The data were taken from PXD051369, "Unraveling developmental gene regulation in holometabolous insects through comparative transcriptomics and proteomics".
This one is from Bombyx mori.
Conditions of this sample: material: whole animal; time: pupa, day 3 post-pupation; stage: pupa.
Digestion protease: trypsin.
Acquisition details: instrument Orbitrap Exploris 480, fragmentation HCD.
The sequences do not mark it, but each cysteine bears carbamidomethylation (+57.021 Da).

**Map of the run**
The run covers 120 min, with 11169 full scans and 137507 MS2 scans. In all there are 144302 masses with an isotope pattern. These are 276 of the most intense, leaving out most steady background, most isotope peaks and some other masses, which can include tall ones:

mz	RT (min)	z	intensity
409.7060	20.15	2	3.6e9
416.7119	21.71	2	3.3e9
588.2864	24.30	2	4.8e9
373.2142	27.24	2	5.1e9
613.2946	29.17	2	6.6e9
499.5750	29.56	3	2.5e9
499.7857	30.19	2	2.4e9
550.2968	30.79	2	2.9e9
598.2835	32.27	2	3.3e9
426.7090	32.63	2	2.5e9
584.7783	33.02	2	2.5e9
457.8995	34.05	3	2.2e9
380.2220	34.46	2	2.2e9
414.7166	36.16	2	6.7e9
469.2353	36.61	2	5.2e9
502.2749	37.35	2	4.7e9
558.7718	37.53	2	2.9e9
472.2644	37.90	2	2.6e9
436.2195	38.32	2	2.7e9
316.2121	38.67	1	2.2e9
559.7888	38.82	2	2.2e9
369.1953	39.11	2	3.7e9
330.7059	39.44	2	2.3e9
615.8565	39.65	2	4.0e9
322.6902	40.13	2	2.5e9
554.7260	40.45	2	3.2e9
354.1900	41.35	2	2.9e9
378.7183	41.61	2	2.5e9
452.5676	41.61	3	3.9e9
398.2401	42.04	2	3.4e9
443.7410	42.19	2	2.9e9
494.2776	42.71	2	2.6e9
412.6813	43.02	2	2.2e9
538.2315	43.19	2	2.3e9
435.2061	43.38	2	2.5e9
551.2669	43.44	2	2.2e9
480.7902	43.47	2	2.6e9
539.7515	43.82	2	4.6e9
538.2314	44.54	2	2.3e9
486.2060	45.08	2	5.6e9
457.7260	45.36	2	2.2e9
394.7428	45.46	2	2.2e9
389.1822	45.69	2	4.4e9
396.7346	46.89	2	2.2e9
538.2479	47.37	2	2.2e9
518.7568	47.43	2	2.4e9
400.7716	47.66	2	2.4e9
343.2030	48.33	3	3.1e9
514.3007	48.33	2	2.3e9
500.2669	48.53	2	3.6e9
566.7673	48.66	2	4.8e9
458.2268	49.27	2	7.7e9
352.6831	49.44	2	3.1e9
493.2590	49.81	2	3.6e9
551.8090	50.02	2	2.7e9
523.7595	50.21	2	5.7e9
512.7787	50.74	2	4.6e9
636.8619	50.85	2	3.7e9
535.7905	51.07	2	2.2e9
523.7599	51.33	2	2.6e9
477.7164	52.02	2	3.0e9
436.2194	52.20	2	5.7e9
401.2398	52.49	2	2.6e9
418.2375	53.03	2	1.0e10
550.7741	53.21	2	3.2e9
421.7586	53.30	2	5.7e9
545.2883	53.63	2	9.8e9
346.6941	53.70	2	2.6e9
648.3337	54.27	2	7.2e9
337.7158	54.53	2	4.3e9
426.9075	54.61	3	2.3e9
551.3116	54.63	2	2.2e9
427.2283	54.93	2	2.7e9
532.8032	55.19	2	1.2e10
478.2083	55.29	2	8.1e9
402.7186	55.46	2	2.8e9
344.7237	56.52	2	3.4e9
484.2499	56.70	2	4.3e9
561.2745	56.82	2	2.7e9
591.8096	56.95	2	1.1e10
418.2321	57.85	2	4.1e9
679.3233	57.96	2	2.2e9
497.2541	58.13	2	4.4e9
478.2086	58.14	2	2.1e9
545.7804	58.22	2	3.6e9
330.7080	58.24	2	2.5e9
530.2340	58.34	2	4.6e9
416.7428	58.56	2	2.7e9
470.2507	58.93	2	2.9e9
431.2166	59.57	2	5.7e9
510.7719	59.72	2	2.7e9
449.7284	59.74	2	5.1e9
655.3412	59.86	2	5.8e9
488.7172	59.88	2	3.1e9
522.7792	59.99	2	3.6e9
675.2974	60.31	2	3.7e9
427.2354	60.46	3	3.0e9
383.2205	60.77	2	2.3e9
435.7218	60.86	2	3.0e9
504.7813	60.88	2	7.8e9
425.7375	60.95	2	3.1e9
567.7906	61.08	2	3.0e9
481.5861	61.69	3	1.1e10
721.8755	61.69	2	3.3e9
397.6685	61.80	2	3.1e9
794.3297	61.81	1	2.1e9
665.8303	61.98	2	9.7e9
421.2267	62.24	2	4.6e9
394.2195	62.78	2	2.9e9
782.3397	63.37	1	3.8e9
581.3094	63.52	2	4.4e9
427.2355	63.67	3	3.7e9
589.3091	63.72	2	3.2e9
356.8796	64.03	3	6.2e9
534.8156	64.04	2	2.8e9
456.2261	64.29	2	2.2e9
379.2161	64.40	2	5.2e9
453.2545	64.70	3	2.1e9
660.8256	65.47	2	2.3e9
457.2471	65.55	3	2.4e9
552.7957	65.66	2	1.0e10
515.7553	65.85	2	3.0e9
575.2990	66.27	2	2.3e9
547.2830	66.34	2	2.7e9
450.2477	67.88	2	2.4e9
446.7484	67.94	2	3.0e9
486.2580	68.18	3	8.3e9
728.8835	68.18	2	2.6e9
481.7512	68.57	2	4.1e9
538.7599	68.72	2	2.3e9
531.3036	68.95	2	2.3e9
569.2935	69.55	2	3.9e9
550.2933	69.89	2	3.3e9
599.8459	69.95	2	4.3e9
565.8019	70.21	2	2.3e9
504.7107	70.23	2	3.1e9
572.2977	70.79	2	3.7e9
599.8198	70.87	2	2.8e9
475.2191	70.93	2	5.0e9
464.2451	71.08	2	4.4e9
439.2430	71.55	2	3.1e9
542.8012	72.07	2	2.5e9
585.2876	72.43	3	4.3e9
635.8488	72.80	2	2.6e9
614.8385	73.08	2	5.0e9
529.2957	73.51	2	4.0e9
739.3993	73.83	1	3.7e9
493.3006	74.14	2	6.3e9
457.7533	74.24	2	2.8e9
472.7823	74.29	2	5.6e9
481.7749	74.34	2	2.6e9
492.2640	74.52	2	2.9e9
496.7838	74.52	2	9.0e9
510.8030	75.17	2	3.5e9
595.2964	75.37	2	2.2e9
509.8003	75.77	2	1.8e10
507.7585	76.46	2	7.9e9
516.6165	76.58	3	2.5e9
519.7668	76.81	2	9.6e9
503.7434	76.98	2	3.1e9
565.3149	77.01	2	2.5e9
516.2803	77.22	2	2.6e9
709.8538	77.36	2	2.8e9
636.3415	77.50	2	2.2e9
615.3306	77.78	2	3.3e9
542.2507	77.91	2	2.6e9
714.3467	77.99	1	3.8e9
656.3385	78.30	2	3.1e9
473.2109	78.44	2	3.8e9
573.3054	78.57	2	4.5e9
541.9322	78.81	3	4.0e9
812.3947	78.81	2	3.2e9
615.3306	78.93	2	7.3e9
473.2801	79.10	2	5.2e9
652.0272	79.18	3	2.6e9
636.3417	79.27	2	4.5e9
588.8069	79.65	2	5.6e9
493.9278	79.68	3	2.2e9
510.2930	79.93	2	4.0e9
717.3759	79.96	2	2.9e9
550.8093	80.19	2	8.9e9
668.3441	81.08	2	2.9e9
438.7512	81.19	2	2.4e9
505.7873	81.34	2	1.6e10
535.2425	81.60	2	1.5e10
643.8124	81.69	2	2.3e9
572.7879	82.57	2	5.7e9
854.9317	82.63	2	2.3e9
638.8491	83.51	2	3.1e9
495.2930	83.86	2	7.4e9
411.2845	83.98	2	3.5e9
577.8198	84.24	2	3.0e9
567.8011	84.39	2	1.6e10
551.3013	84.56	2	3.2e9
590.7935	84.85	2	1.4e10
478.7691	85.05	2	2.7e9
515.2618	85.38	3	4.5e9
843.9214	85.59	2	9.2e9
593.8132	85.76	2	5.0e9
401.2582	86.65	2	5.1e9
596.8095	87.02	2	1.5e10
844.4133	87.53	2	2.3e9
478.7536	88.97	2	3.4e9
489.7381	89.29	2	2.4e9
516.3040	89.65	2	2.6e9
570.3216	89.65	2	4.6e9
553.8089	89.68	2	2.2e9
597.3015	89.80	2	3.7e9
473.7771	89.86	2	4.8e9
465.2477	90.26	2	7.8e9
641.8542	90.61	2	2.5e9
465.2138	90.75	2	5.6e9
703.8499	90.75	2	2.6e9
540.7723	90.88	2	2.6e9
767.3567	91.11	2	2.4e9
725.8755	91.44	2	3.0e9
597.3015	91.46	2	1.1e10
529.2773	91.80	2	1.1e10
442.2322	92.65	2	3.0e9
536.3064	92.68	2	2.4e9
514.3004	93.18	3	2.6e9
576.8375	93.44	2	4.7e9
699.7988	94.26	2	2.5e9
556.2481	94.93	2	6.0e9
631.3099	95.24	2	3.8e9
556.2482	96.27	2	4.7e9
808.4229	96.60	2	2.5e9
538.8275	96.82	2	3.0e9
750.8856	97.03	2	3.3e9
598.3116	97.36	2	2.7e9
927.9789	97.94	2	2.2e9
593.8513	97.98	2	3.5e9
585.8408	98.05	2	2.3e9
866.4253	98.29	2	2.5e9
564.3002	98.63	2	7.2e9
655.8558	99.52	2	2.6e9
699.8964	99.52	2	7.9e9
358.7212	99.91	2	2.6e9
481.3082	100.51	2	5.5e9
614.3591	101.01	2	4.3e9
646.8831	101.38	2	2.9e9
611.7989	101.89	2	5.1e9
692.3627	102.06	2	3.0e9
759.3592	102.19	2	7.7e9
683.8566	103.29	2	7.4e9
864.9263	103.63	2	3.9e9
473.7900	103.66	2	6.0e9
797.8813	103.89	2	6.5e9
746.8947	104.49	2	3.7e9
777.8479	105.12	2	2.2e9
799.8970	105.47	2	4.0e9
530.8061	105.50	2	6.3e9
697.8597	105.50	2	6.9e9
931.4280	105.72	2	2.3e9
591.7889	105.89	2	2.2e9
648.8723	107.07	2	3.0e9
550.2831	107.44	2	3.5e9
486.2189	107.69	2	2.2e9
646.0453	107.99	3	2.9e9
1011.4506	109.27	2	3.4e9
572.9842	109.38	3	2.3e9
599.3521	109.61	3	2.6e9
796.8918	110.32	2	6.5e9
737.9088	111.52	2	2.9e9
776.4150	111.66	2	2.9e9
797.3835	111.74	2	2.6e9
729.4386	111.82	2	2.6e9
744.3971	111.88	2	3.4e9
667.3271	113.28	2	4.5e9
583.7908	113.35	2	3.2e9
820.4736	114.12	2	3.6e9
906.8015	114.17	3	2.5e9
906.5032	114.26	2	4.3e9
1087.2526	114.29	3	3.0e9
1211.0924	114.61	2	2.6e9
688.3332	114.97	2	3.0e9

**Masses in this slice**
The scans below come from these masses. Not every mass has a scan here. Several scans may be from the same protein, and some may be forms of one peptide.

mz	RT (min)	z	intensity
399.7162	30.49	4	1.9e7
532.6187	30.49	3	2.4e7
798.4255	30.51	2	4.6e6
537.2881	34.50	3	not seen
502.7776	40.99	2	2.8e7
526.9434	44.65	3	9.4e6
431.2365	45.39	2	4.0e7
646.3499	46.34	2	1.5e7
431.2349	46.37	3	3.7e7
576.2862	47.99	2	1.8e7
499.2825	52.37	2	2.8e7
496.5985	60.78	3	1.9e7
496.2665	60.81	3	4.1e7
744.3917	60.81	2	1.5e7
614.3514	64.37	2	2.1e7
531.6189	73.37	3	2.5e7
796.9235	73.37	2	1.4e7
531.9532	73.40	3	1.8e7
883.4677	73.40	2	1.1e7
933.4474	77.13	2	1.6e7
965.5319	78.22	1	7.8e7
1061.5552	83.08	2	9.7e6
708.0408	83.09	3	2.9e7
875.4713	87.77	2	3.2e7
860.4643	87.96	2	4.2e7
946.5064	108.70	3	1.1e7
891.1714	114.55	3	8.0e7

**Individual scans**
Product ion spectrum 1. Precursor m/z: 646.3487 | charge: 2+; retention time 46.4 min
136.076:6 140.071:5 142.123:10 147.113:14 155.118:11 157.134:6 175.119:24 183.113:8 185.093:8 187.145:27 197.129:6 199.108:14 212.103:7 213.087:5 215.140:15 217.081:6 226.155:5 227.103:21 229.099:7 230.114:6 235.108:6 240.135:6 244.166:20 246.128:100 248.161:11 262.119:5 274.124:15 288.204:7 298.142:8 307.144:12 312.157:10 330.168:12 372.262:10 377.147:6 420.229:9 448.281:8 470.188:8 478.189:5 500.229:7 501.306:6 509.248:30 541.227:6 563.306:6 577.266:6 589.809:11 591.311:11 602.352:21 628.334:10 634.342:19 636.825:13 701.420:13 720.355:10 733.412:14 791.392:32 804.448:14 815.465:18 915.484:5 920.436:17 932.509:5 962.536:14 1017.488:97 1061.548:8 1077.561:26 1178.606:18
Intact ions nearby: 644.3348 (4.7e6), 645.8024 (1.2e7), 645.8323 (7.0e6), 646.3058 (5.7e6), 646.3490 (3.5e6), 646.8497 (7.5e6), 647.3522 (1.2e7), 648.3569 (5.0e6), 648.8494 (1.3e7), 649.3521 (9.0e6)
Fragment matches: 147.113 -> y(1) +K, 244.166 -> y(2) +P, 372.262 -> y(3) +K, 501.306 -> y(4) +E, 602.352 -> y(5) +T, 701.420 -> y(6) +V, 815.465 -> y(7) +N, 962.536 -> y(8) +F, 1077.561 -> y(9) +D, 1178.606 -> y(10) +T, 589.809 -> y(10)++, 215.140 -> b(2) +IT, 330.168 -> b(3) +D, 791.392 -> b(7), 920.436 -> b(8) +E, 226.155 -> y(2)-H2O, 197.129 -> b(2)-H2O, 312.157 -> b(3)-H2O, 187.145 -> a(2), 377.147 -> internal DFN
Possible identities:
- ITDFNVTEKPK (very high, 99%)
Looks chimeric with: QTEQAVADSLTK, 2+, precursor 645.83. Ions: 230.114 -> b(2), 248.161 -> y(2), 448.281 -> y(4), 563.306 -> y(5), 634.342 -> y(6), 733.412 -> y(7), 804.448 -> y(8), 932.509 -> y(9), 1061.548 -> y(10)

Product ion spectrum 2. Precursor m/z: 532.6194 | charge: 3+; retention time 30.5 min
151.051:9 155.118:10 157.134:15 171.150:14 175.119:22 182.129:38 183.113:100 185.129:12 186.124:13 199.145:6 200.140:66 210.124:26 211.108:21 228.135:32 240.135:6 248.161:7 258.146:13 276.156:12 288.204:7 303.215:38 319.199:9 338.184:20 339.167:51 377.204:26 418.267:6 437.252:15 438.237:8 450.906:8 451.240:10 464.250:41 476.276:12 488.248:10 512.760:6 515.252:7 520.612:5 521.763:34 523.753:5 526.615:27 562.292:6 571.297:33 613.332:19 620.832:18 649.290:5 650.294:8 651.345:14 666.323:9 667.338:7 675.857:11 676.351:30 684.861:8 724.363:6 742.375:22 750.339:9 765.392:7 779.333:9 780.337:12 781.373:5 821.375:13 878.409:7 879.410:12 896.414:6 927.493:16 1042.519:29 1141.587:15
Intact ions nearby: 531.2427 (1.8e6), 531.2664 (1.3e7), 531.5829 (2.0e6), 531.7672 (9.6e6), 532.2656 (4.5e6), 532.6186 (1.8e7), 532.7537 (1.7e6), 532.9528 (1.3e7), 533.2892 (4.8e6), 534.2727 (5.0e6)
Fragment matches: 276.156 -> y(2) +EK, 377.204 -> y(3) +T, 476.276 -> y(4) +V, 613.332 -> y(5) +H, 742.375 -> y(6) +E, 927.493 -> y(8) +GK, 464.250 -> y(8)++, 1042.519 -> y(9) +D, 521.763 -> y(9)++, 1141.587 -> y(10) +V, 571.297 -> y(10)++, 620.832 -> y(11)++ +V, 684.861 -> y(12)++ +Q, 228.135 -> b(2) +QV, 258.146 -> y(2)-H2O, 724.363 -> y(6)-H2O, 512.760 -> y(9)-H2O++, 562.292 -> y(10)-H2O++, 675.857 -> y(12)-H2O++, 676.351 -> y(12)-NH3++, 210.124 -> b(2)-H2O, 211.108 -> b(2)-NH3, 338.184 -> b(3)-H2O, 339.167 -> b(3)-NH3, 437.252 -> b(4)-H2O, 438.237 -> b(4)-NH3, 651.345 -> b(6)-H2O, 200.140 -> a(2), 526.615 -> prec-H2O+++, 171.150 -> internal VV-CO, 186.124 -> internal GK, 199.145 -> internal VV
Possible identities:
- QVQVVDGKEHVTEK (very high, 99%)

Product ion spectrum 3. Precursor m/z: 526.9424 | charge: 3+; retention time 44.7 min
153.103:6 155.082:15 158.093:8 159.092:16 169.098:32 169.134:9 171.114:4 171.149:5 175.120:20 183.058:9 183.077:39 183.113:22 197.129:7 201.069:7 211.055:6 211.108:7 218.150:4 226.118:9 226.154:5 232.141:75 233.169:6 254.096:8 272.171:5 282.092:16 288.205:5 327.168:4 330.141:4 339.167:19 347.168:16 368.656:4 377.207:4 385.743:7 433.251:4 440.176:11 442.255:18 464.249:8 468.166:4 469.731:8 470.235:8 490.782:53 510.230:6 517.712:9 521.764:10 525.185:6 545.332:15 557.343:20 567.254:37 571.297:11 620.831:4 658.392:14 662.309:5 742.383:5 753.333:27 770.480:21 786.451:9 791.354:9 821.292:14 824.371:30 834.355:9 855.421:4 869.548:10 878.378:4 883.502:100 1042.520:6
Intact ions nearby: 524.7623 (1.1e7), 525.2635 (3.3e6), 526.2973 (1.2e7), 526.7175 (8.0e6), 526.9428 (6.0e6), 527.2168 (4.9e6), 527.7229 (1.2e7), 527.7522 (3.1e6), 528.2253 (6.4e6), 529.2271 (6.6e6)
Compared with scan 2, this peptide measures about 17.03 Da lighter. Shared peaks include scan 2's y(3), y(8)++, y(9), y(9)++, y(10)++ and y(11)++. Shifted by that mass: scan 2's b(2) to 211.108.
Fragment matches: 377.207 -> y(3) +TEK, 464.249 -> y(8)++, 1042.520 -> y(9) +D, 521.764 -> y(9)++, 571.297 -> y(10)++ +V, 620.831 -> y(11)++ +V, 211.108 -> b(2) +[Gln->pyro-Glu]-QV, 339.167 -> b(3) +Q, 183.113 -> a(2)
Possible identities:
- [Gln->pyro-Glu]-QVQVVDGKEHVTEK (high, 90%)

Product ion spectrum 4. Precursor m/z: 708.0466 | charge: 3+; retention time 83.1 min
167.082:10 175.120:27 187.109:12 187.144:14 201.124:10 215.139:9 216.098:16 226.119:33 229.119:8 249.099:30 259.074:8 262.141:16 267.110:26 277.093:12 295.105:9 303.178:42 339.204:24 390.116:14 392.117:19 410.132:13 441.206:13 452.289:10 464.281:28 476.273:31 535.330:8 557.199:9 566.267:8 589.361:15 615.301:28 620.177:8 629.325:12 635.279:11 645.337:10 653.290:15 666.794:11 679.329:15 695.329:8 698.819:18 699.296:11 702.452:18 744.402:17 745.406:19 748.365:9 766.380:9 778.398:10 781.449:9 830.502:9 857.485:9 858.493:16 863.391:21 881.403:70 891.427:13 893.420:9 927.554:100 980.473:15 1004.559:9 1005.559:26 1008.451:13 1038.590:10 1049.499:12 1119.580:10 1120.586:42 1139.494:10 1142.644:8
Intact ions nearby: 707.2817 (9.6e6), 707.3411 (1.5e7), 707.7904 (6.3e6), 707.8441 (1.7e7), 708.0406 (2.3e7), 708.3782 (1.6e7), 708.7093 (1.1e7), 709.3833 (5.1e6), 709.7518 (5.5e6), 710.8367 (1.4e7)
Fragment matches: 262.141 -> y(2) +DK, 476.273 -> y(4) +TL, 589.361 -> y(5) +I, 830.502 -> y(7) +QL, 927.554 -> y(8) +P, 464.281 -> y(8)++, 1142.644 -> y(10) +SQ, 267.110 -> b(2) +EH, 653.290 -> b(6), 766.380 -> b(7) +L, 881.403 -> b(8) +D, 441.206 -> b(8)++, 980.473 -> b(9) +V, 1038.590 -> y(9)-NH3, 249.099 -> b(2)-H2O, 635.279 -> b(6)-H2O, 748.365 -> b(7)-H2O, 863.391 -> b(8)-H2O, 1049.499 -> b(10)-H2O, 187.109 -> internal VS, 187.144 -> internal IT-CO, 201.124 -> internal SL, 215.139 -> internal IT, 216.098 -> internal SQ, 226.119 -> internal QP, 229.119 -> internal LD, 339.204 -> internal PQL, 452.289 -> internal PQLI, 615.301 -> internal PTTSLD
Possible identities:
- EHPTTSLDVSQPQLITLDK (high, 90%)

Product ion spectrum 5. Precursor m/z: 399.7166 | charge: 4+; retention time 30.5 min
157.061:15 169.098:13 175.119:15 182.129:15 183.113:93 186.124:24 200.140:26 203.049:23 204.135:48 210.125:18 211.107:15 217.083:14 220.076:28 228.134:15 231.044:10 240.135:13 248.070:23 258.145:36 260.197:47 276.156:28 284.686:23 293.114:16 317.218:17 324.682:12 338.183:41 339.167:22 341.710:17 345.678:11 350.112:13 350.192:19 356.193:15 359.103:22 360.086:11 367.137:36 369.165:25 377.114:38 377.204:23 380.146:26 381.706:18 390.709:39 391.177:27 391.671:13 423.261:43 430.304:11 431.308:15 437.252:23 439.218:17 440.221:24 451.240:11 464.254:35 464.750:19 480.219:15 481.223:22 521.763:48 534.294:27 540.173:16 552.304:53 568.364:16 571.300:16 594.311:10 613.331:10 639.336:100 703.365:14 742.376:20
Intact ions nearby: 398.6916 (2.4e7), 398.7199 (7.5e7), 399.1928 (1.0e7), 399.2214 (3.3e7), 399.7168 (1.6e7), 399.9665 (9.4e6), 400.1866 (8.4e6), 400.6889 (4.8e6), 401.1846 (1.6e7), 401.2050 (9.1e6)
Same neutral mass as scan 2, at another charge and at about the same time. The peaks in common include that scan's b(2), y(2), y(3), y(5), y(6), y(8)++, y(9)++ and y(10)++.
Fragment matches: 276.156 -> y(2) +EK, 377.204 -> y(3) +T, 613.331 -> y(5) +HV, 742.376 -> y(6) +E, 464.254 -> y(8)++ +GK, 521.763 -> y(9)++ +D, 571.300 -> y(10)++ +V, 228.134 -> b(2) +QV, 356.193 -> b(3) +Q, 258.145 -> y(2)-H2O, 210.125 -> b(2)-H2O, 211.107 -> b(2)-NH3, 338.183 -> b(3)-H2O, 339.167 -> b(3)-NH3, 437.252 -> b(4)-H2O, 200.140 -> a(2)
Possible identities:
- QVQVVDGKEHVTEK (very high, 99%)

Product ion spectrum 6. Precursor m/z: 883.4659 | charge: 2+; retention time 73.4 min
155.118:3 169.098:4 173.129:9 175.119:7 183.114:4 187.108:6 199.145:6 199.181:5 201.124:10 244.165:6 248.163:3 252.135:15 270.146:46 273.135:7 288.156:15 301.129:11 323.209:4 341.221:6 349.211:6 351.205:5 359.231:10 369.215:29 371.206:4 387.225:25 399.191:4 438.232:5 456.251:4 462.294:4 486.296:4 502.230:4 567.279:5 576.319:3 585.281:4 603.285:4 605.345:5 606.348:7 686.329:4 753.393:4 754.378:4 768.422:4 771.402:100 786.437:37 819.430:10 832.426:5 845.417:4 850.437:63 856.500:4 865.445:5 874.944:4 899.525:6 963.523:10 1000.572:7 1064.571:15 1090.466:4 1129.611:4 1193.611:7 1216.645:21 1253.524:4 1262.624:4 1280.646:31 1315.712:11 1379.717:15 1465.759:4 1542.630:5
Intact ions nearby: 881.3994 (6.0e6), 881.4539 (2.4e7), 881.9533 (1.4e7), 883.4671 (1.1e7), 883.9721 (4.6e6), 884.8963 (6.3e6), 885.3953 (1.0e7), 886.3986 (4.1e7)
Fragment matches: 248.163 -> y(2) +TK, 349.211 -> y(3) +T, 462.294 -> y(4) +I, 606.348 -> y(6) +GS, 753.393 -> y(7) +M[Oxidation], 850.437 -> y(8) +P, 963.523 -> y(9) +L, 1064.571 -> y(10) +T, 1193.611 -> y(11) +E, 1280.646 -> y(12) +S, 1379.717 -> y(13) +V, 187.108 -> b(2) +VS, 288.156 -> b(3) +T, 387.225 -> b(4) +V, 486.296 -> b(5) +V, 786.437 -> y(8)-CH4SO, 832.426 -> y(8)-H2O, 899.525 -> y(9)-CH4SO, 1000.572 -> y(10)-CH4SO, 1129.611 -> y(11)-CH4SO, 1216.645 -> y(12)-CH4SO, 1262.624 -> y(12)-H2O, 1315.712 -> y(13)-CH4SO, 169.098 -> b(2)-H2O, 270.146 -> b(3)-H2O, 369.215 -> b(4)-H2O, 359.231 -> a(4), 173.129 -> internal TV-CO, 183.114 -> internal TV-H2O, 199.145 -> internal VV, 201.124 -> internal TV, 603.285 -> internal PM[Oxidation]GSIT
Possible identities:
- VSTVVSETLPM[Oxidation]GSITTK (very high, 99%)

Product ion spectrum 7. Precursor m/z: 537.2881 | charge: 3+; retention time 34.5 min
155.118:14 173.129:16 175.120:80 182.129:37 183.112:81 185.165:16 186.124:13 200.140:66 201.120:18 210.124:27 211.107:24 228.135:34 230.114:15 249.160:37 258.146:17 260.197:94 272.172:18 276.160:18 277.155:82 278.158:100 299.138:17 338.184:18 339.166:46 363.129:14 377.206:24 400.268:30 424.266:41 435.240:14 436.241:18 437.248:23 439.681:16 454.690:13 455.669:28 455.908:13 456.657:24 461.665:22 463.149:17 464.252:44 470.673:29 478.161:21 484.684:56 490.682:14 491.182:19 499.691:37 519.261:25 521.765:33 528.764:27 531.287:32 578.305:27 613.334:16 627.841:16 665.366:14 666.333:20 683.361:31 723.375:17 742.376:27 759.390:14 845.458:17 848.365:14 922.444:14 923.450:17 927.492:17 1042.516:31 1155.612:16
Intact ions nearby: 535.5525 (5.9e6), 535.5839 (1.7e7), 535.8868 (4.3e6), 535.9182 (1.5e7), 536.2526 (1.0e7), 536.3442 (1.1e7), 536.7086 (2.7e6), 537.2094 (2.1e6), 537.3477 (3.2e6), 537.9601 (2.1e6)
Fragment matches: 276.160 -> y(2) +EK, 377.206 -> y(3) +T, 613.334 -> y(5) +HV, 742.376 -> y(6) +E, 927.492 -> y(8) +GK, 464.252 -> y(8)++, 1042.516 -> y(9) +D, 521.765 -> y(9)++, 1155.612 -> y(10) +I, 578.305 -> y(10)++, 627.841 -> y(11)++ +V, 228.135 -> b(2) +QV, 258.146 -> y(2)-H2O, 210.124 -> b(2)-H2O, 211.107 -> b(2)-NH3, 338.184 -> b(3)-H2O, 339.166 -> b(3)-NH3, 437.248 -> b(4)-H2O, 665.366 -> b(6)-H2O, 723.375 -> b(7)-NH3, 200.140 -> a(2), 531.287 -> prec-H2O+++
Possible identities:
- QVQVIDGKEHVTEK (very high, 99%)

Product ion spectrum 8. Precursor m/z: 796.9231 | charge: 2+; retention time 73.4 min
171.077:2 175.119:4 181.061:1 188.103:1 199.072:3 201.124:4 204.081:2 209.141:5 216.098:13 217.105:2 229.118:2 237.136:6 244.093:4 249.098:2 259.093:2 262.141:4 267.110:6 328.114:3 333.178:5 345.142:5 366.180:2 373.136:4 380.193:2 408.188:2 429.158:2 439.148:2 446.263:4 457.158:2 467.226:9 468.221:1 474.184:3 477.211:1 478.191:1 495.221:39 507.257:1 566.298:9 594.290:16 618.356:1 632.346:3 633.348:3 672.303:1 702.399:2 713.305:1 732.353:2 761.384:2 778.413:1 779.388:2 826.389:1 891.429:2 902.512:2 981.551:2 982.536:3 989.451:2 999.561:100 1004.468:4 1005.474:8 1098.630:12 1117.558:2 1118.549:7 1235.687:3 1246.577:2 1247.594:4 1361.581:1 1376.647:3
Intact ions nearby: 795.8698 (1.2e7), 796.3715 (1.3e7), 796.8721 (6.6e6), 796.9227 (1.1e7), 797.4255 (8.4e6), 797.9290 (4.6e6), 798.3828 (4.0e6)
Fragment matches: 175.119 -> y(1) +R, 702.399 -> y(6), 902.512 -> y(8) +SL, 999.561 -> y(9) +P, 1098.630 -> y(10) +V, 1235.687 -> y(11) +H, 229.118 -> b(2) +DL, 495.221 -> b(4) +EH, 594.290 -> b(5) +V, 981.551 -> y(9)-H2O, 982.536 -> y(9)-NH3, 477.211 -> b(4)-H2O, 201.124 -> a(2), 467.226 -> a(4), 566.298 -> a(5), 209.141 -> internal HV-CO, 237.136 -> internal HV, 249.098 -> internal EH-H2O, 267.110 -> internal EH, 366.180 -> internal EHV, 380.193 -> internal LEH
Possible identities:
- DLEHVPSLTQGIQR (very high, 99%)
Looks chimeric with: TNEEINEEWLADK, 2+, precursor 795.87. Ions: 216.098 -> b(2), 262.141 -> y(2), 333.178 -> y(3), 345.142 -> b(3), 446.263 -> y(4), 474.184 -> b(4), 632.346 -> y(5), 761.384 -> y(6), 1004.468 -> y(8), 1117.558 -> y(9)

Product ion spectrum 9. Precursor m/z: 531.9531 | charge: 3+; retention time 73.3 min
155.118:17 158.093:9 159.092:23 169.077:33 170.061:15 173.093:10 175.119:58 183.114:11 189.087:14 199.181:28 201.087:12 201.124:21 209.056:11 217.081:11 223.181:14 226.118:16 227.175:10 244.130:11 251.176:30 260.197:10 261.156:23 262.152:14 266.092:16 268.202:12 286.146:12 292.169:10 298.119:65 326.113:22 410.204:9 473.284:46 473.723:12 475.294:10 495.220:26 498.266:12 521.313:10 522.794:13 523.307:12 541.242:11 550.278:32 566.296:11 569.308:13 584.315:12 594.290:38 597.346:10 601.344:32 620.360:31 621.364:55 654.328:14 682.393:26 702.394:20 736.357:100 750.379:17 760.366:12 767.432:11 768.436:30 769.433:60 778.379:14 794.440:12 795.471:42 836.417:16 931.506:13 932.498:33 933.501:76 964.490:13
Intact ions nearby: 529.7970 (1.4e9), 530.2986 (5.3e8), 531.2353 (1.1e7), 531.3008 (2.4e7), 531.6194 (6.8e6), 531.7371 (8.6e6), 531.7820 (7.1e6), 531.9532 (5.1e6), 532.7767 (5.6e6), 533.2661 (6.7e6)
Fragment matches: 175.119 -> y(1) +R, 473.284 -> y(4) +GIQ, 601.344 -> y(5) +Q, 702.394 -> y(6) +T, 495.220 -> b(4), 594.290 -> b(5) +V, 778.379 -> b(7) +PS, 158.093 -> y(1)-NH3, 584.315 -> y(5)-NH3, 760.366 -> b(7)-H2O, 201.124 -> a(2), 566.296 -> a(5), 750.379 -> a(7)
Possible identities:
- DLEHVPSLTQGIQR via the M+1 peak (very high, 99%)

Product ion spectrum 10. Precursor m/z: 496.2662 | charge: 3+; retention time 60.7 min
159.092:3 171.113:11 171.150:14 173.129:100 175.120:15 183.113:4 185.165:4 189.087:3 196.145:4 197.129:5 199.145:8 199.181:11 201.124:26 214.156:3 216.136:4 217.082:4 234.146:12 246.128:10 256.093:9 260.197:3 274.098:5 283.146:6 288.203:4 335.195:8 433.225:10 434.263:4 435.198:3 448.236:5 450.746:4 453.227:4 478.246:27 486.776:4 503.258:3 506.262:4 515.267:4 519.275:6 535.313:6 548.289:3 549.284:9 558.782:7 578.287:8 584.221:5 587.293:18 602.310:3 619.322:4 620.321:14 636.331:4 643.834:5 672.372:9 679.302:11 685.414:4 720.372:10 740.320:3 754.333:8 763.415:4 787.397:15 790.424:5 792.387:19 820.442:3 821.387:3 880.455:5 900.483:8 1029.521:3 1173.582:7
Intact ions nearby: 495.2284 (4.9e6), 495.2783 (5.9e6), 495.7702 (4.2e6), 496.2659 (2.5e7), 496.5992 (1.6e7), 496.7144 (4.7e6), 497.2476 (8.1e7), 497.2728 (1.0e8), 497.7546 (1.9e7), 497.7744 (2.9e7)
Fragment matches: 234.146 -> y(2) +SK, 335.195 -> y(3) +T, 434.263 -> y(4) +V, 535.313 -> y(5) +T, 672.372 -> y(6) +H, 787.397 -> y(7) +D, 900.483 -> y(8) +I, 450.746 -> y(8)++, 1029.521 -> y(9) +E, 515.267 -> y(9)++, 558.782 -> y(10)++ +S, 1173.582 -> y(11) +G, 643.834 -> y(12)++ +I, 201.124 -> b(2) +SL, 216.136 -> y(2)-H2O, 159.092 -> y(3)-H2O++, 506.262 -> y(9)-H2O++, 578.287 -> y(11)-H2O++, 183.113 -> b(2)-H2O, 173.129 -> a(2), 171.113 -> internal IG, 189.087 -> internal TS, 217.082 -> internal SE
Possible identities:
- SLIGSEIDHTVTSK (very high, 99%)

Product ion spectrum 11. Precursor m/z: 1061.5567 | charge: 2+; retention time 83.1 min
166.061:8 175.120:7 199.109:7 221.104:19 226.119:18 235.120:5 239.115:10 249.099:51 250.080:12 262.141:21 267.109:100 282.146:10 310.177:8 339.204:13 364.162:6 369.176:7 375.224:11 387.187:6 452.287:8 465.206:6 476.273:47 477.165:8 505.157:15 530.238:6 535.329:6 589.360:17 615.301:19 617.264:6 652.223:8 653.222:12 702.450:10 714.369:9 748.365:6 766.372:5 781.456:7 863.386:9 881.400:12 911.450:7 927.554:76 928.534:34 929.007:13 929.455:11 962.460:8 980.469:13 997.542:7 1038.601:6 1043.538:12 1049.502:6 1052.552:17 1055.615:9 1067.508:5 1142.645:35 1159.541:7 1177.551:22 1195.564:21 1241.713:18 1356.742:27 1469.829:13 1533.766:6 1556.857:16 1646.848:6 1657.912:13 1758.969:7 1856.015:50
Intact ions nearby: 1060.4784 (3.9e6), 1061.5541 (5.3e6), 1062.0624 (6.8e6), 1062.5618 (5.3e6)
Same neutral mass as scan 4, at another charge and at about the same time. The peaks in common include scan 4's b(7), b(8), b(9), y(2), y(4), y(5), y(8) and y(10).
Fragment matches: 262.141 -> y(2) +DK, 375.224 -> y(3) +L, 476.273 -> y(4) +T, 589.360 -> y(5) +I, 702.450 -> y(6) +L, 927.554 -> y(8) +PQ, 1055.615 -> y(9) +Q, 1142.645 -> y(10) +S, 1241.713 -> y(11) +V, 1356.742 -> y(12) +D, 1469.829 -> y(13) +L, 1556.857 -> y(14) +S, 1657.912 -> y(15) +T, 1758.969 -> y(16) +T, 1856.015 -> y(17) +P, 267.109 -> b(2) +EH, 364.162 -> b(3) +P, 465.206 -> b(4) +T, 766.372 -> b(7) +TSL, 881.400 -> b(8) +D, 980.469 -> b(9) +V, 1067.508 -> b(10) +S, 1195.564 -> b(11) +Q, 1533.766 -> b(14) +PQL, 1646.848 -> b(15) +I, 249.099 -> b(2)-H2O, 748.365 -> b(7)-H2O, 863.386 -> b(8)-H2O, 962.460 -> b(9)-H2O, 1049.502 -> b(10)-H2O, 1177.551 -> b(11)-H2O, 239.115 -> a(2), 1052.552 -> prec-H2O++, 199.109 -> internal PT, 226.119 -> internal QP, 235.120 -> internal HP, 339.204 -> internal PQL, 387.187 -> internal PTTS, 452.287 -> internal PQLI, 615.301 -> internal PTTSLD
Possible identities:
- EHPTTSLDVSQPQLITLDK (very high, 99%)

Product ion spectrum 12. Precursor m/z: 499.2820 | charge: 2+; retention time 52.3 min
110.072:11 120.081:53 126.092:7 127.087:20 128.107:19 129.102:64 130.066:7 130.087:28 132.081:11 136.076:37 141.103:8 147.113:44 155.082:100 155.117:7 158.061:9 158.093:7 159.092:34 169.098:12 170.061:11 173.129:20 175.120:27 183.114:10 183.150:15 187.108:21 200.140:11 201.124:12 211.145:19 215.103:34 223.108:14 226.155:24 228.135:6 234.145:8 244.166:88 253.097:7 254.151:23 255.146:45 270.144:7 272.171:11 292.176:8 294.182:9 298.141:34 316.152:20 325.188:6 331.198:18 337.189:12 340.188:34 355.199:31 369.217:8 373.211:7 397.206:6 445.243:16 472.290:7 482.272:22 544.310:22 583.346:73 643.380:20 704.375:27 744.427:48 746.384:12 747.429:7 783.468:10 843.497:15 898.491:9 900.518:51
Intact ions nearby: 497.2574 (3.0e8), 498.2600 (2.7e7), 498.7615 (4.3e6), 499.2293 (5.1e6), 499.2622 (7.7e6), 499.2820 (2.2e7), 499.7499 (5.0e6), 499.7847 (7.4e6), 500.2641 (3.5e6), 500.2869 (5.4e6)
Fragment matches: 147.113 -> y(1) +K, 244.166 -> y(2) +P, 373.211 -> y(3) +E, 583.346 -> y(5) +PI, 292.176 -> y(5)++, 783.468 -> y(7) +TV, 898.491 -> y(8) +D, 215.103 -> b(2) +VD, 316.152 -> b(3) +T, 129.102 -> y(1)-H2O, 130.087 -> y(1)-NH3, 226.155 -> y(2)-H2O, 355.199 -> y(3)-H2O, 298.141 -> b(3)-H2O, 397.206 -> b(4)-H2O, 187.108 -> a(2), 340.188 -> internal PIE
Possible identities:
- VDTVPIEPK (very high, 99%)

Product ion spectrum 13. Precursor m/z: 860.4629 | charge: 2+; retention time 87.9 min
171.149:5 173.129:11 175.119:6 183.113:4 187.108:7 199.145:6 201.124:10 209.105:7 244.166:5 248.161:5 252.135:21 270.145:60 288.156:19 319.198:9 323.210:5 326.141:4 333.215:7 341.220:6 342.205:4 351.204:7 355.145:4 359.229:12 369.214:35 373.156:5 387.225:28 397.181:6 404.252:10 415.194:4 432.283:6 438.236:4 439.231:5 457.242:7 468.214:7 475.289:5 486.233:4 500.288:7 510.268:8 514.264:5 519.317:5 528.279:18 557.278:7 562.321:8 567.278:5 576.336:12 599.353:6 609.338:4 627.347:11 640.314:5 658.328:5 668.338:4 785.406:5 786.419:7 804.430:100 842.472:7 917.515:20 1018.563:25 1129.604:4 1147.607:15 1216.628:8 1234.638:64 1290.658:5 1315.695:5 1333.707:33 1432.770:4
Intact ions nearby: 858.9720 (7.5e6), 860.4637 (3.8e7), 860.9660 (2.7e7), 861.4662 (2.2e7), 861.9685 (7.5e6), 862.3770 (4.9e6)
Fragment matches: 248.161 -> y(2) +TK, 319.198 -> y(3) +A, 432.283 -> y(4) +I, 519.317 -> y(5) +S, 576.336 -> y(6) +G, 804.430 -> y(8) +PM, 917.515 -> y(9) +L, 1018.563 -> y(10) +T, 1147.607 -> y(11) +E, 1234.638 -> y(12) +S, 1333.707 -> y(13) +V, 1432.770 -> y(14) +V, 187.108 -> b(2) +VS, 288.156 -> b(3) +T, 387.225 -> b(4) +V, 786.419 -> y(8)-H2O, 1129.604 -> y(11)-H2O, 1216.628 -> y(12)-H2O, 1315.695 -> y(13)-H2O, 270.145 -> b(3)-H2O, 369.214 -> b(4)-H2O, 785.406 -> b(8)-H2O, 359.229 -> a(4), 171.149 -> internal VV-CO, 173.129 -> internal TV-CO, 183.113 -> internal TV-H2O, 199.145 -> internal VV, 201.124 -> internal TV, 373.156 -> internal PMGS, 557.278 -> internal PMGSIA
Possible identities:
- VSTVVSETLPMGSIATK (very high, 99%)

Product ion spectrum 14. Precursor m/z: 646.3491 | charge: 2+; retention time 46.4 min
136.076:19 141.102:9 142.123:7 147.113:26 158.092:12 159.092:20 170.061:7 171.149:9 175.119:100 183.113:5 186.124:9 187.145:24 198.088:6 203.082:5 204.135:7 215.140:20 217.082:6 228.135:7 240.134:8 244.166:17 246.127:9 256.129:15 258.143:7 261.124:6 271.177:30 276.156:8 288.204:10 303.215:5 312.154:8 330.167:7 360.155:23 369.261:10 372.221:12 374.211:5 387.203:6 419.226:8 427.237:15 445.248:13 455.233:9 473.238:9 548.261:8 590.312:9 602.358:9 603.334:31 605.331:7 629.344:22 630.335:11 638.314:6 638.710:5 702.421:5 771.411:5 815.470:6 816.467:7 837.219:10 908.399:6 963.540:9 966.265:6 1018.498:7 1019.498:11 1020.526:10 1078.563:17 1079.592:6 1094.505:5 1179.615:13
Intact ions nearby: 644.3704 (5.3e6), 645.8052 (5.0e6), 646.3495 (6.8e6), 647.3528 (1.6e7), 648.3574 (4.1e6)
Same precursor as scan 1 and at about the same time. Recurring here: that scan's b(2), b(3), y(1), y(2), y(5) and y(7).
Fragment matches: 147.113 -> y(1) +K, 244.166 -> y(2) +P, 602.358 -> y(5) +TEK, 815.470 -> y(7) +NV, 215.140 -> b(2) +IT, 330.167 -> b(3) +D, 312.154 -> b(3)-H2O, 187.145 -> a(2)
Possible identities:
- ITDFNVTEKPK (very high, 99%)

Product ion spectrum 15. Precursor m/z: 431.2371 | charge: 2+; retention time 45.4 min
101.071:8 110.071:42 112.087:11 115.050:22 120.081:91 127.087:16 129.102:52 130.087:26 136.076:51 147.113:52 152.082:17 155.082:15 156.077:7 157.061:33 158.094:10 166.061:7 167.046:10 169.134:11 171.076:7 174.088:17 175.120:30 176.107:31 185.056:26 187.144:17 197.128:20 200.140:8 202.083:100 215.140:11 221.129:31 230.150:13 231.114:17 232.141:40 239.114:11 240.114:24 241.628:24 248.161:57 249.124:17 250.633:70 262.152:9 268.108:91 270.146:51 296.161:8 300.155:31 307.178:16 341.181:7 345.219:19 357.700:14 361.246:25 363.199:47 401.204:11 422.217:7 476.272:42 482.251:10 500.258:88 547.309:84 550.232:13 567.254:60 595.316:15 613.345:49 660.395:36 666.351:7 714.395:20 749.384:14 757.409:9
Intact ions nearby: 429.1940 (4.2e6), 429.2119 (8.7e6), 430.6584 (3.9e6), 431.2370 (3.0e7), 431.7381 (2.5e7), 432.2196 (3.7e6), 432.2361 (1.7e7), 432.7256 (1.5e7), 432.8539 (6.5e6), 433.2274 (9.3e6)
Fragment matches: 147.113 -> y(1) +K, 248.161 -> y(2) +T, 361.246 -> y(3) +L, 476.272 -> y(4) +D, 547.309 -> y(5) +A, 660.395 -> y(6) +I, 202.083 -> b(2) +SN, 129.102 -> y(1)-H2O, 130.087 -> y(1)-NH3, 230.150 -> y(2)-H2O, 757.409 -> y(7)-NH3, 185.056 -> b(2)-NH3, 174.088 -> a(2), 300.155 -> internal IAD, 401.204 -> internal ADLT
Possible identities:
- SNIADLTK (very high, 98%)

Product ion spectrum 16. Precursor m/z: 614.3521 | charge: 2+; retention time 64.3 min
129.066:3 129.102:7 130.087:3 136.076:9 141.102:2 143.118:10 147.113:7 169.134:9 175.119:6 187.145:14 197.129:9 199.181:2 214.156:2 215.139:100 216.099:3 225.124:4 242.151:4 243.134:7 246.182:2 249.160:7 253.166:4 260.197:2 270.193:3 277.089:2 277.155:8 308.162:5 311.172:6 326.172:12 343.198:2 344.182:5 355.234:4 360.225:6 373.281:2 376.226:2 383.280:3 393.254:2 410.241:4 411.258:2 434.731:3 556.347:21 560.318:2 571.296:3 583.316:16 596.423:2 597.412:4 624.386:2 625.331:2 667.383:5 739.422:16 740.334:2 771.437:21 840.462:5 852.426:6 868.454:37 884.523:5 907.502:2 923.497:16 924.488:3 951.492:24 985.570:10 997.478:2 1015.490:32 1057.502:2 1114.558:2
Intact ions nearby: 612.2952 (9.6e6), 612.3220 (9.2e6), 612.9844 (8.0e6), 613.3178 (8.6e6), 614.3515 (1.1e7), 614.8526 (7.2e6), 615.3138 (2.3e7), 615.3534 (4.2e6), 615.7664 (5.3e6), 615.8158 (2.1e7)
Fragment matches: 147.113 -> y(1) +K, 246.182 -> y(2) +V, 360.225 -> y(3) +N, 556.347 -> y(5) +PV, 771.437 -> y(7) +SQ, 884.523 -> y(8) +I, 985.570 -> y(9) +T, 243.134 -> b(2) +EI, 344.182 -> b(3) +T, 129.102 -> y(1)-H2O, 130.087 -> y(1)-NH3, 343.198 -> y(3)-NH3, 667.383 -> y(6)-NH3, 225.124 -> b(2)-H2O, 326.172 -> b(3)-H2O, 215.139 -> a(2), 311.172 -> internal PVN, 410.241 -> internal PVNV
Possible identities:
- EITISQPVNVK (very high, 99%)

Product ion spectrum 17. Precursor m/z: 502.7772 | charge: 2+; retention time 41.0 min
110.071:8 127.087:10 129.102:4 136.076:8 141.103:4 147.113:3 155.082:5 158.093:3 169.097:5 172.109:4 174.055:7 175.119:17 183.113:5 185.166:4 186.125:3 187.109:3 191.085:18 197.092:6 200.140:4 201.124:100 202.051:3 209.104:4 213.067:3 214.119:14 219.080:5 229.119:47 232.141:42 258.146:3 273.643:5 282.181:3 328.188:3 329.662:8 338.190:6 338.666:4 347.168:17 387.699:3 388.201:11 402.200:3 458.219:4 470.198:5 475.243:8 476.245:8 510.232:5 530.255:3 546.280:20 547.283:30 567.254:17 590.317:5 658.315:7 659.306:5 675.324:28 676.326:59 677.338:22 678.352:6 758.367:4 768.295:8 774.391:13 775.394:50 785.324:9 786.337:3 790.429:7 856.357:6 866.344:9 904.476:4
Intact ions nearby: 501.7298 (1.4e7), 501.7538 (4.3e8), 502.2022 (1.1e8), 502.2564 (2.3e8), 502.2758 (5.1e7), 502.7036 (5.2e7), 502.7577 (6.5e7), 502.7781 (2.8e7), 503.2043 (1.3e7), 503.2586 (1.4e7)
Fragment matches: 147.113 -> y(1) +K, 590.317 -> y(5), 677.338 -> y(6) +S, 790.429 -> y(7) +I, 904.476 -> y(8) +N, 214.119 -> b(2) +VN, 129.102 -> y(1)-H2O, 258.146 -> y(2)-H2O, 197.092 -> b(2)-NH3, 186.125 -> a(2)
Possible identities:
- VNISTNVEK via the M+1 peak (moderate, 80%)

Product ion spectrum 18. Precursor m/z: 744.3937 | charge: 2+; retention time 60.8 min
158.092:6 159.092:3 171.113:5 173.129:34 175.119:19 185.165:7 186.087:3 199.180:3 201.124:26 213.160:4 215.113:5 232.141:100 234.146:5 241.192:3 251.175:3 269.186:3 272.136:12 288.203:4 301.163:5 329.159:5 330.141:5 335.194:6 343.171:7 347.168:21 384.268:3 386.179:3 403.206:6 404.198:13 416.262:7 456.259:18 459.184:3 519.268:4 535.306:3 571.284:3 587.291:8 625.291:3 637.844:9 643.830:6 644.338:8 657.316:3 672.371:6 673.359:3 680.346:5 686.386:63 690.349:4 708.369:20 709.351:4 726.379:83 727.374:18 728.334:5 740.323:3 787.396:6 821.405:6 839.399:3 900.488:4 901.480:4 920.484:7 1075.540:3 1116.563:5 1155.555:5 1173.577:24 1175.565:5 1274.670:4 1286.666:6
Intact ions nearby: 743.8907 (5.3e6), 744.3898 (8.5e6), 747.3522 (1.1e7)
Fragment matches: 234.146 -> y(2) +SK, 335.194 -> y(3) +T, 535.306 -> y(5) +TV, 672.371 -> y(6) +H, 787.396 -> y(7) +D, 900.488 -> y(8) +I, 1116.563 -> y(10) +SE, 1173.577 -> y(11) +G, 587.291 -> y(11)++, 1286.666 -> y(12) +I, 643.830 -> y(12)++, 201.124 -> b(2) +SL, 1155.555 -> y(11)-H2O, 173.129 -> a(2), 644.338 -> y(12)++ M+1
Possible identities:
- SLIGSEIDHTVTSK via the M+1 peak (very high, 99%)

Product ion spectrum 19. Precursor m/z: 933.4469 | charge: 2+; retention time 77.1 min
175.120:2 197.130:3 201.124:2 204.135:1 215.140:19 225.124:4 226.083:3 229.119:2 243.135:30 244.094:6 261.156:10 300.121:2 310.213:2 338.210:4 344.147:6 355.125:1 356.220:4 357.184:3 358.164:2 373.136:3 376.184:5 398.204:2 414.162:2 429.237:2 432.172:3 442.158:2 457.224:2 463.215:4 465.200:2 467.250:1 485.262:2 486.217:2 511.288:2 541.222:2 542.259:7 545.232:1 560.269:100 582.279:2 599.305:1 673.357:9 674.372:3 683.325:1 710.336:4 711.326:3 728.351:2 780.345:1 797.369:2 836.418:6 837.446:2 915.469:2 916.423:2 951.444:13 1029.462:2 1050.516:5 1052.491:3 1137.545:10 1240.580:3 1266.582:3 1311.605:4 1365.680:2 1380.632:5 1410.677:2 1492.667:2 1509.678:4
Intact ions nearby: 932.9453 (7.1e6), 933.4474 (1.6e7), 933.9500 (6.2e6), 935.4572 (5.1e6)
Fragment matches: 204.135 -> y(2) +GK, 261.156 -> y(3) +G, 376.184 -> y(4) +D, 463.215 -> y(5) +S, 560.269 -> y(6) +P, 673.357 -> y(7) +I, 836.418 -> y(8) +Y, 951.444 -> y(9) +D, 1050.516 -> y(10) +V, 1137.545 -> y(11) +S, 1266.582 -> y(12) +E, 1380.632 -> y(13) +N, 1509.678 -> y(14) +E, 243.135 -> b(2) +EL, 356.220 -> b(3) +I, 485.262 -> b(4) +E, 599.305 -> b(5) +N, 728.351 -> b(6) +E, 542.259 -> y(6)-H2O, 225.124 -> b(2)-H2O, 338.210 -> b(3)-H2O, 467.250 -> b(4)-H2O, 582.279 -> b(5)-NH3, 710.336 -> b(6)-H2O, 711.326 -> b(6)-NH3, 797.369 -> b(7)-H2O, 215.140 -> a(2), 226.083 -> internal EN-H2O, 244.094 -> internal EN, 300.121 -> internal PSD, 355.125 -> internal ENE-H2O, 373.136 -> internal ENE, 414.162 -> internal PSDGG, 465.200 -> internal SVDY
Possible identities:
- ELIENESVDYIPSDGGK via the M+1 peak (very high, 99%)

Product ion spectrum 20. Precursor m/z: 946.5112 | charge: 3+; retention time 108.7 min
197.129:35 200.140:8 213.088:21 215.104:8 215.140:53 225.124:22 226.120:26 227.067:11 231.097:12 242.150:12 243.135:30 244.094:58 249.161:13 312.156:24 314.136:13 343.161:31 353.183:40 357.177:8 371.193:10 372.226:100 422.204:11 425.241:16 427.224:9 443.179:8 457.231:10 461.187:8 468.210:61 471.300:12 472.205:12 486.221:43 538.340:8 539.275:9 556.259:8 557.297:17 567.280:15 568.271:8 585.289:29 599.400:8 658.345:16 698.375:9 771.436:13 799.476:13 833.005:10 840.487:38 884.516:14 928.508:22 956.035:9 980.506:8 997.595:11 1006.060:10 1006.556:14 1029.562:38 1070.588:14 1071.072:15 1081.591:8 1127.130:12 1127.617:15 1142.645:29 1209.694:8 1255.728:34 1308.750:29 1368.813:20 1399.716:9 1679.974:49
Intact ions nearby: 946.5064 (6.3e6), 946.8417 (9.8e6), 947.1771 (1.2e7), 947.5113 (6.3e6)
Fragment matches: 372.226 -> y(3) +PQK, 471.300 -> y(4) +V, 799.476 -> y(7) +AEK, 928.508 -> y(8) +E, 1029.562 -> y(9) +T, 1142.645 -> y(10) +L, 1255.728 -> y(11) +L, 1368.813 -> y(12) +I, 1679.974 -> y(15) +PDV, 840.487 -> y(15)++, 1006.060 -> y(18)++ +TTE, 1070.588 -> y(19)++ +E, 1127.130 -> y(20)++ +I, 243.135 -> b(2) +EI, 371.193 -> b(3) +Q, 486.221 -> b(4) +D, 585.289 -> b(5) +V, 698.375 -> b(6) +I, 225.124 -> b(2)-H2O, 353.183 -> b(3)-H2O, 468.210 -> b(4)-H2O, 567.280 -> b(5)-H2O, 568.271 -> b(5)-NH3, 215.140 -> a(2), 557.297 -> a(5), 197.129 -> internal VP, 213.088 -> internal PD, 215.104 -> internal DV, 226.120 -> internal PQ, 231.097 -> internal ET, 242.150 -> internal IQ, 244.094 -> internal QD, 312.156 -> internal PDV, 343.161 -> internal QDV, 357.177 -> internal IQD, 425.241 -> internal PDVI, 443.179 -> internal TEPD, 457.231 -> internal DVIE, 461.187 -> internal ETTE, 1006.556 -> y(18)++ M+1
Possible identities:
- EIQDVIETTEPDVILLTEAEKVPQK (very high, 99%)

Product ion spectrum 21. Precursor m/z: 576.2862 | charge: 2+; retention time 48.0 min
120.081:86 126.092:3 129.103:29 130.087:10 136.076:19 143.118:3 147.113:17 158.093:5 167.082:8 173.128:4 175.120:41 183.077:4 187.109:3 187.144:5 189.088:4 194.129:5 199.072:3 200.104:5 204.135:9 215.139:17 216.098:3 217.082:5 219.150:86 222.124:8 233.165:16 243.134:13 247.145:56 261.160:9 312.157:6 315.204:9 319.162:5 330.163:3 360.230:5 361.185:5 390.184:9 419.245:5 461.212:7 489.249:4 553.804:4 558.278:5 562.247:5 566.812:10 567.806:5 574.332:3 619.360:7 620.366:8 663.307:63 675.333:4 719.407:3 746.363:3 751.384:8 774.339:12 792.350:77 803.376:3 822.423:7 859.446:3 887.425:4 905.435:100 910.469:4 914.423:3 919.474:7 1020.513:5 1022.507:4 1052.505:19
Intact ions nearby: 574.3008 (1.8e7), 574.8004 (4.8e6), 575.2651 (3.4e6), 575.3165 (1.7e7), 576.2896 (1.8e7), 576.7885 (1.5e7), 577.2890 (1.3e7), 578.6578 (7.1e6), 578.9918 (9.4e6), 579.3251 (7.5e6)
Fragment matches: 175.120 -> y(1) +R, 361.185 -> y(3) +AD, 489.249 -> y(4) +Q, 663.307 -> y(6) +SS, 792.350 -> y(7) +E, 905.435 -> y(8) +L, 1052.505 -> y(9) +F, 247.145 -> b(2) +VF, 360.230 -> b(3) +L, 158.093 -> y(1)-NH3, 774.339 -> y(7)-H2O, 887.425 -> y(8)-H2O, 219.150 -> a(2), 189.088 -> internal ES-CO, 199.072 -> internal ES-H2O, 200.104 -> internal QA, 215.139 -> internal LE-CO, 216.098 -> internal SQ, 217.082 -> internal ES, 233.165 -> internal FL-CO, 243.134 -> internal LE, 261.160 -> internal FL, 120.081 -> immonium F
Possible identities:
- VFLESSQADR (high, 90%)

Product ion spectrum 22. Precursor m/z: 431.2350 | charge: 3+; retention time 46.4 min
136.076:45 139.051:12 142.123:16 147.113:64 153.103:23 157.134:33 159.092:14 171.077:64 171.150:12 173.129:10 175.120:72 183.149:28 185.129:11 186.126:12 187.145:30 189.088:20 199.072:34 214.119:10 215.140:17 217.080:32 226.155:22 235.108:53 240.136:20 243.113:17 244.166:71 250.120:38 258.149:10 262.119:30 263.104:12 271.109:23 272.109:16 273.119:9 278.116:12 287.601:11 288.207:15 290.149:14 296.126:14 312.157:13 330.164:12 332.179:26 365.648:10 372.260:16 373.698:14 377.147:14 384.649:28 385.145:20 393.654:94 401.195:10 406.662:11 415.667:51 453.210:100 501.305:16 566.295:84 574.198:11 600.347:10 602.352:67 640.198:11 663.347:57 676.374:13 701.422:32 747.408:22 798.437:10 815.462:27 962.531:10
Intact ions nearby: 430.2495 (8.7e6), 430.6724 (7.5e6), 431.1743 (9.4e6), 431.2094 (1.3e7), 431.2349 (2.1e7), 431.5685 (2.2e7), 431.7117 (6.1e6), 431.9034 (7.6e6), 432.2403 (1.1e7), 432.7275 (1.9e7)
Same neutral mass as scan 1, in a different charge state and at about the same time. Recurring here: scan 1's y(1), y(2), y(3), y(4), y(5), y(6), y(7) and y(8).
Fragment matches: 147.113 -> y(1) +K, 244.166 -> y(2) +P, 372.260 -> y(3) +K, 501.305 -> y(4) +E, 602.352 -> y(5) +T, 701.422 -> y(6) +V, 815.462 -> y(7) +N, 962.531 -> y(8) +F, 215.140 -> b(2) +IT, 330.164 -> b(3) +D, 226.155 -> y(2)-H2O, 798.437 -> y(7)-NH3, 312.157 -> b(3)-H2O, 187.145 -> a(2), 377.147 -> internal DFN
Possible identities:
- ITDFNVTEKPK (very high, 99%)

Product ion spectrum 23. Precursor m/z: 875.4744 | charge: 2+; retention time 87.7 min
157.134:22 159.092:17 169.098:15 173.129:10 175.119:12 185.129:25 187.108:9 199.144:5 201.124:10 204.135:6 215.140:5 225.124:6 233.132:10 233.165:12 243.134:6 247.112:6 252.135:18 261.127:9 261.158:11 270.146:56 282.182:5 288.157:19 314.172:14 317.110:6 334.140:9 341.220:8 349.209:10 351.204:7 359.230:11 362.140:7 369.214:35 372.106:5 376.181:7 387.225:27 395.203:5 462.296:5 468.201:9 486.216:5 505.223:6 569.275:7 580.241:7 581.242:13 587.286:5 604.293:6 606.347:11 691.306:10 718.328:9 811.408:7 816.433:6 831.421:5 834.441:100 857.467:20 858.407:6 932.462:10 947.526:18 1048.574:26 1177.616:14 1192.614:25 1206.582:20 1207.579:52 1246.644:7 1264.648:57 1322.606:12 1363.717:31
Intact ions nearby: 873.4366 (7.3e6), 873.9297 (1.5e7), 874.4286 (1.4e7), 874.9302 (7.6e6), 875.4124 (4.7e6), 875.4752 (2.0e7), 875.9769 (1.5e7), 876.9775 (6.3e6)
Against scan 6, this peptide measures about 15.98 Da lighter. The peaks in common include that scan's b(2), b(3), b(4), y(3), y(4) and y(6). Moved by the same mass: scan 6's y(8) to 834.441, y(9) to 947.526, y(10) to 1048.574, y(11) to 1177.616, y(12) to 1264.648.
Fragment matches: 349.209 -> y(3) +TTK, 462.296 -> y(4) +I, 606.347 -> y(6) +GS, 834.441 -> y(8) +PM, 947.526 -> y(9) +L, 1048.574 -> y(10) +T, 1177.616 -> y(11) +E, 1264.648 -> y(12) +S, 1363.717 -> y(13) +V, 187.108 -> b(2) +VS, 288.157 -> b(3) +T, 387.225 -> b(4) +V, 816.433 -> y(8)-H2O, 1246.644 -> y(12)-H2O, 169.098 -> b(2)-H2O, 270.146 -> b(3)-H2O, 369.214 -> b(4)-H2O, 359.230 -> a(4), 173.129 -> internal TV-CO, 199.144 -> internal VV, 201.124 -> internal TV, 215.140 -> internal TL, 587.286 -> internal PMGSIT
Possible identities:
- VSTVVSETLPMGSITTK (very high, 99%)

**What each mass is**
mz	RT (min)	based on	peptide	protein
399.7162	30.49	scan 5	QVQVVDGKEHVTEK	Nesprin-1 (A0A8R2LZD3)
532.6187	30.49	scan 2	QVQVVDGKEHVTEK	Nesprin-1 (A0A8R2LZD3)
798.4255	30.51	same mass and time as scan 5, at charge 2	QVQVVDGKEHVTEK	Nesprin-1 (A0A8R2LZD3)
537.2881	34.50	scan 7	QVQVIDGKEHVTEK	Nesprin-1 (A0A8R2LZD3)
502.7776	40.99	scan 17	VNISTNVEK via the M+1 peak (uncertain)	Nesprin-1 (A0A8R2LZD3), if the peptide is right
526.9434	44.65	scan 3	[Gln->pyro-Glu]-QVQVVDGKEHVTEK	Nesprin-1 (A0A8R2LZD3)
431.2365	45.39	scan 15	SNIADLTK	Nesprin-1 (A0A8R2LZD3)
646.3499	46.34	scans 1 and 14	ITDFNVTEKPK	Nesprin-1 (A0A8R2LZD3)
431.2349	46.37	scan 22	ITDFNVTEKPK	Nesprin-1 (A0A8R2LZD3)
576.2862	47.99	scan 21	VFLESSQADR	Nesprin-1 (A0A8R2LZD3)
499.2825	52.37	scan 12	VDTVPIEPK	Nesprin-1 (A0A8R2LZD3)
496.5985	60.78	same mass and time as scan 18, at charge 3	SLIGSEIDHTVTSK via the M+1 peak	Nesprin-1 (A0A8R2LZD3)
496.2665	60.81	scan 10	SLIGSEIDHTVTSK	Nesprin-1 (A0A8R2LZD3)
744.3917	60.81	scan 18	SLIGSEIDHTVTSK via the M+1 peak	Nesprin-1 (A0A8R2LZD3)
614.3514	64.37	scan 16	EITISQPVNVK	Nesprin-1 (A0A8R2LZD3)
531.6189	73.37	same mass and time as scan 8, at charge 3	DLEHVPSLTQGIQR	Nesprin-1 (A0A8R2LZD3)
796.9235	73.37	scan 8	DLEHVPSLTQGIQR	Nesprin-1 (A0A8R2LZD3)
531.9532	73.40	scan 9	DLEHVPSLTQGIQR via the M+1 peak	Nesprin-1 (A0A8R2LZD3)
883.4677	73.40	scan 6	VSTVVSETLPM[Oxidation]GSITTK	Nesprin-1 (A0A8R2LZD3)
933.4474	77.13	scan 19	ELIENESVDYIPSDGGK via the M+1 peak	Nesprin-1 (A0A8R2LZD3)
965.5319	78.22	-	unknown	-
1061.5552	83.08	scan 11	EHPTTSLDVSQPQLITLDK	Nesprin-1 (A0A8R2LZD3)
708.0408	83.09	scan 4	EHPTTSLDVSQPQLITLDK	Nesprin-1 (A0A8R2LZD3)
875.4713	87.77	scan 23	VSTVVSETLPMGSITTK	Nesprin-1 (A0A8R2LZD3)
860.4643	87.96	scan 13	VSTVVSETLPMGSIATK	Nesprin-1 (A0A8R2LZD3)
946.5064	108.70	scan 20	EIQDVIETTEPDVILLTEAEKVPQK	Nesprin-1 (A0A8R2LZD3)
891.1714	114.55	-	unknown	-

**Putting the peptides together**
- Scans 1, 2, 3, 4, 5, 6, 7, 8, 9, 10, 11, 12, 13, 14, 15, 16, 18, 19, 20, 21, 22 and 23: 14 peptides of Nesprin-1 (A0A8R2LZD3). These scans cover residues 12277-12290, 12354-12370, 12427-12440, 12702-12718, 12862-12880, 12886-12893, 12988-13001, 13007-13040, 13069-13078, 13093-13103, 13137-13161 and 13191-13207 of its 16957 residues. Scan 17 may belong here too.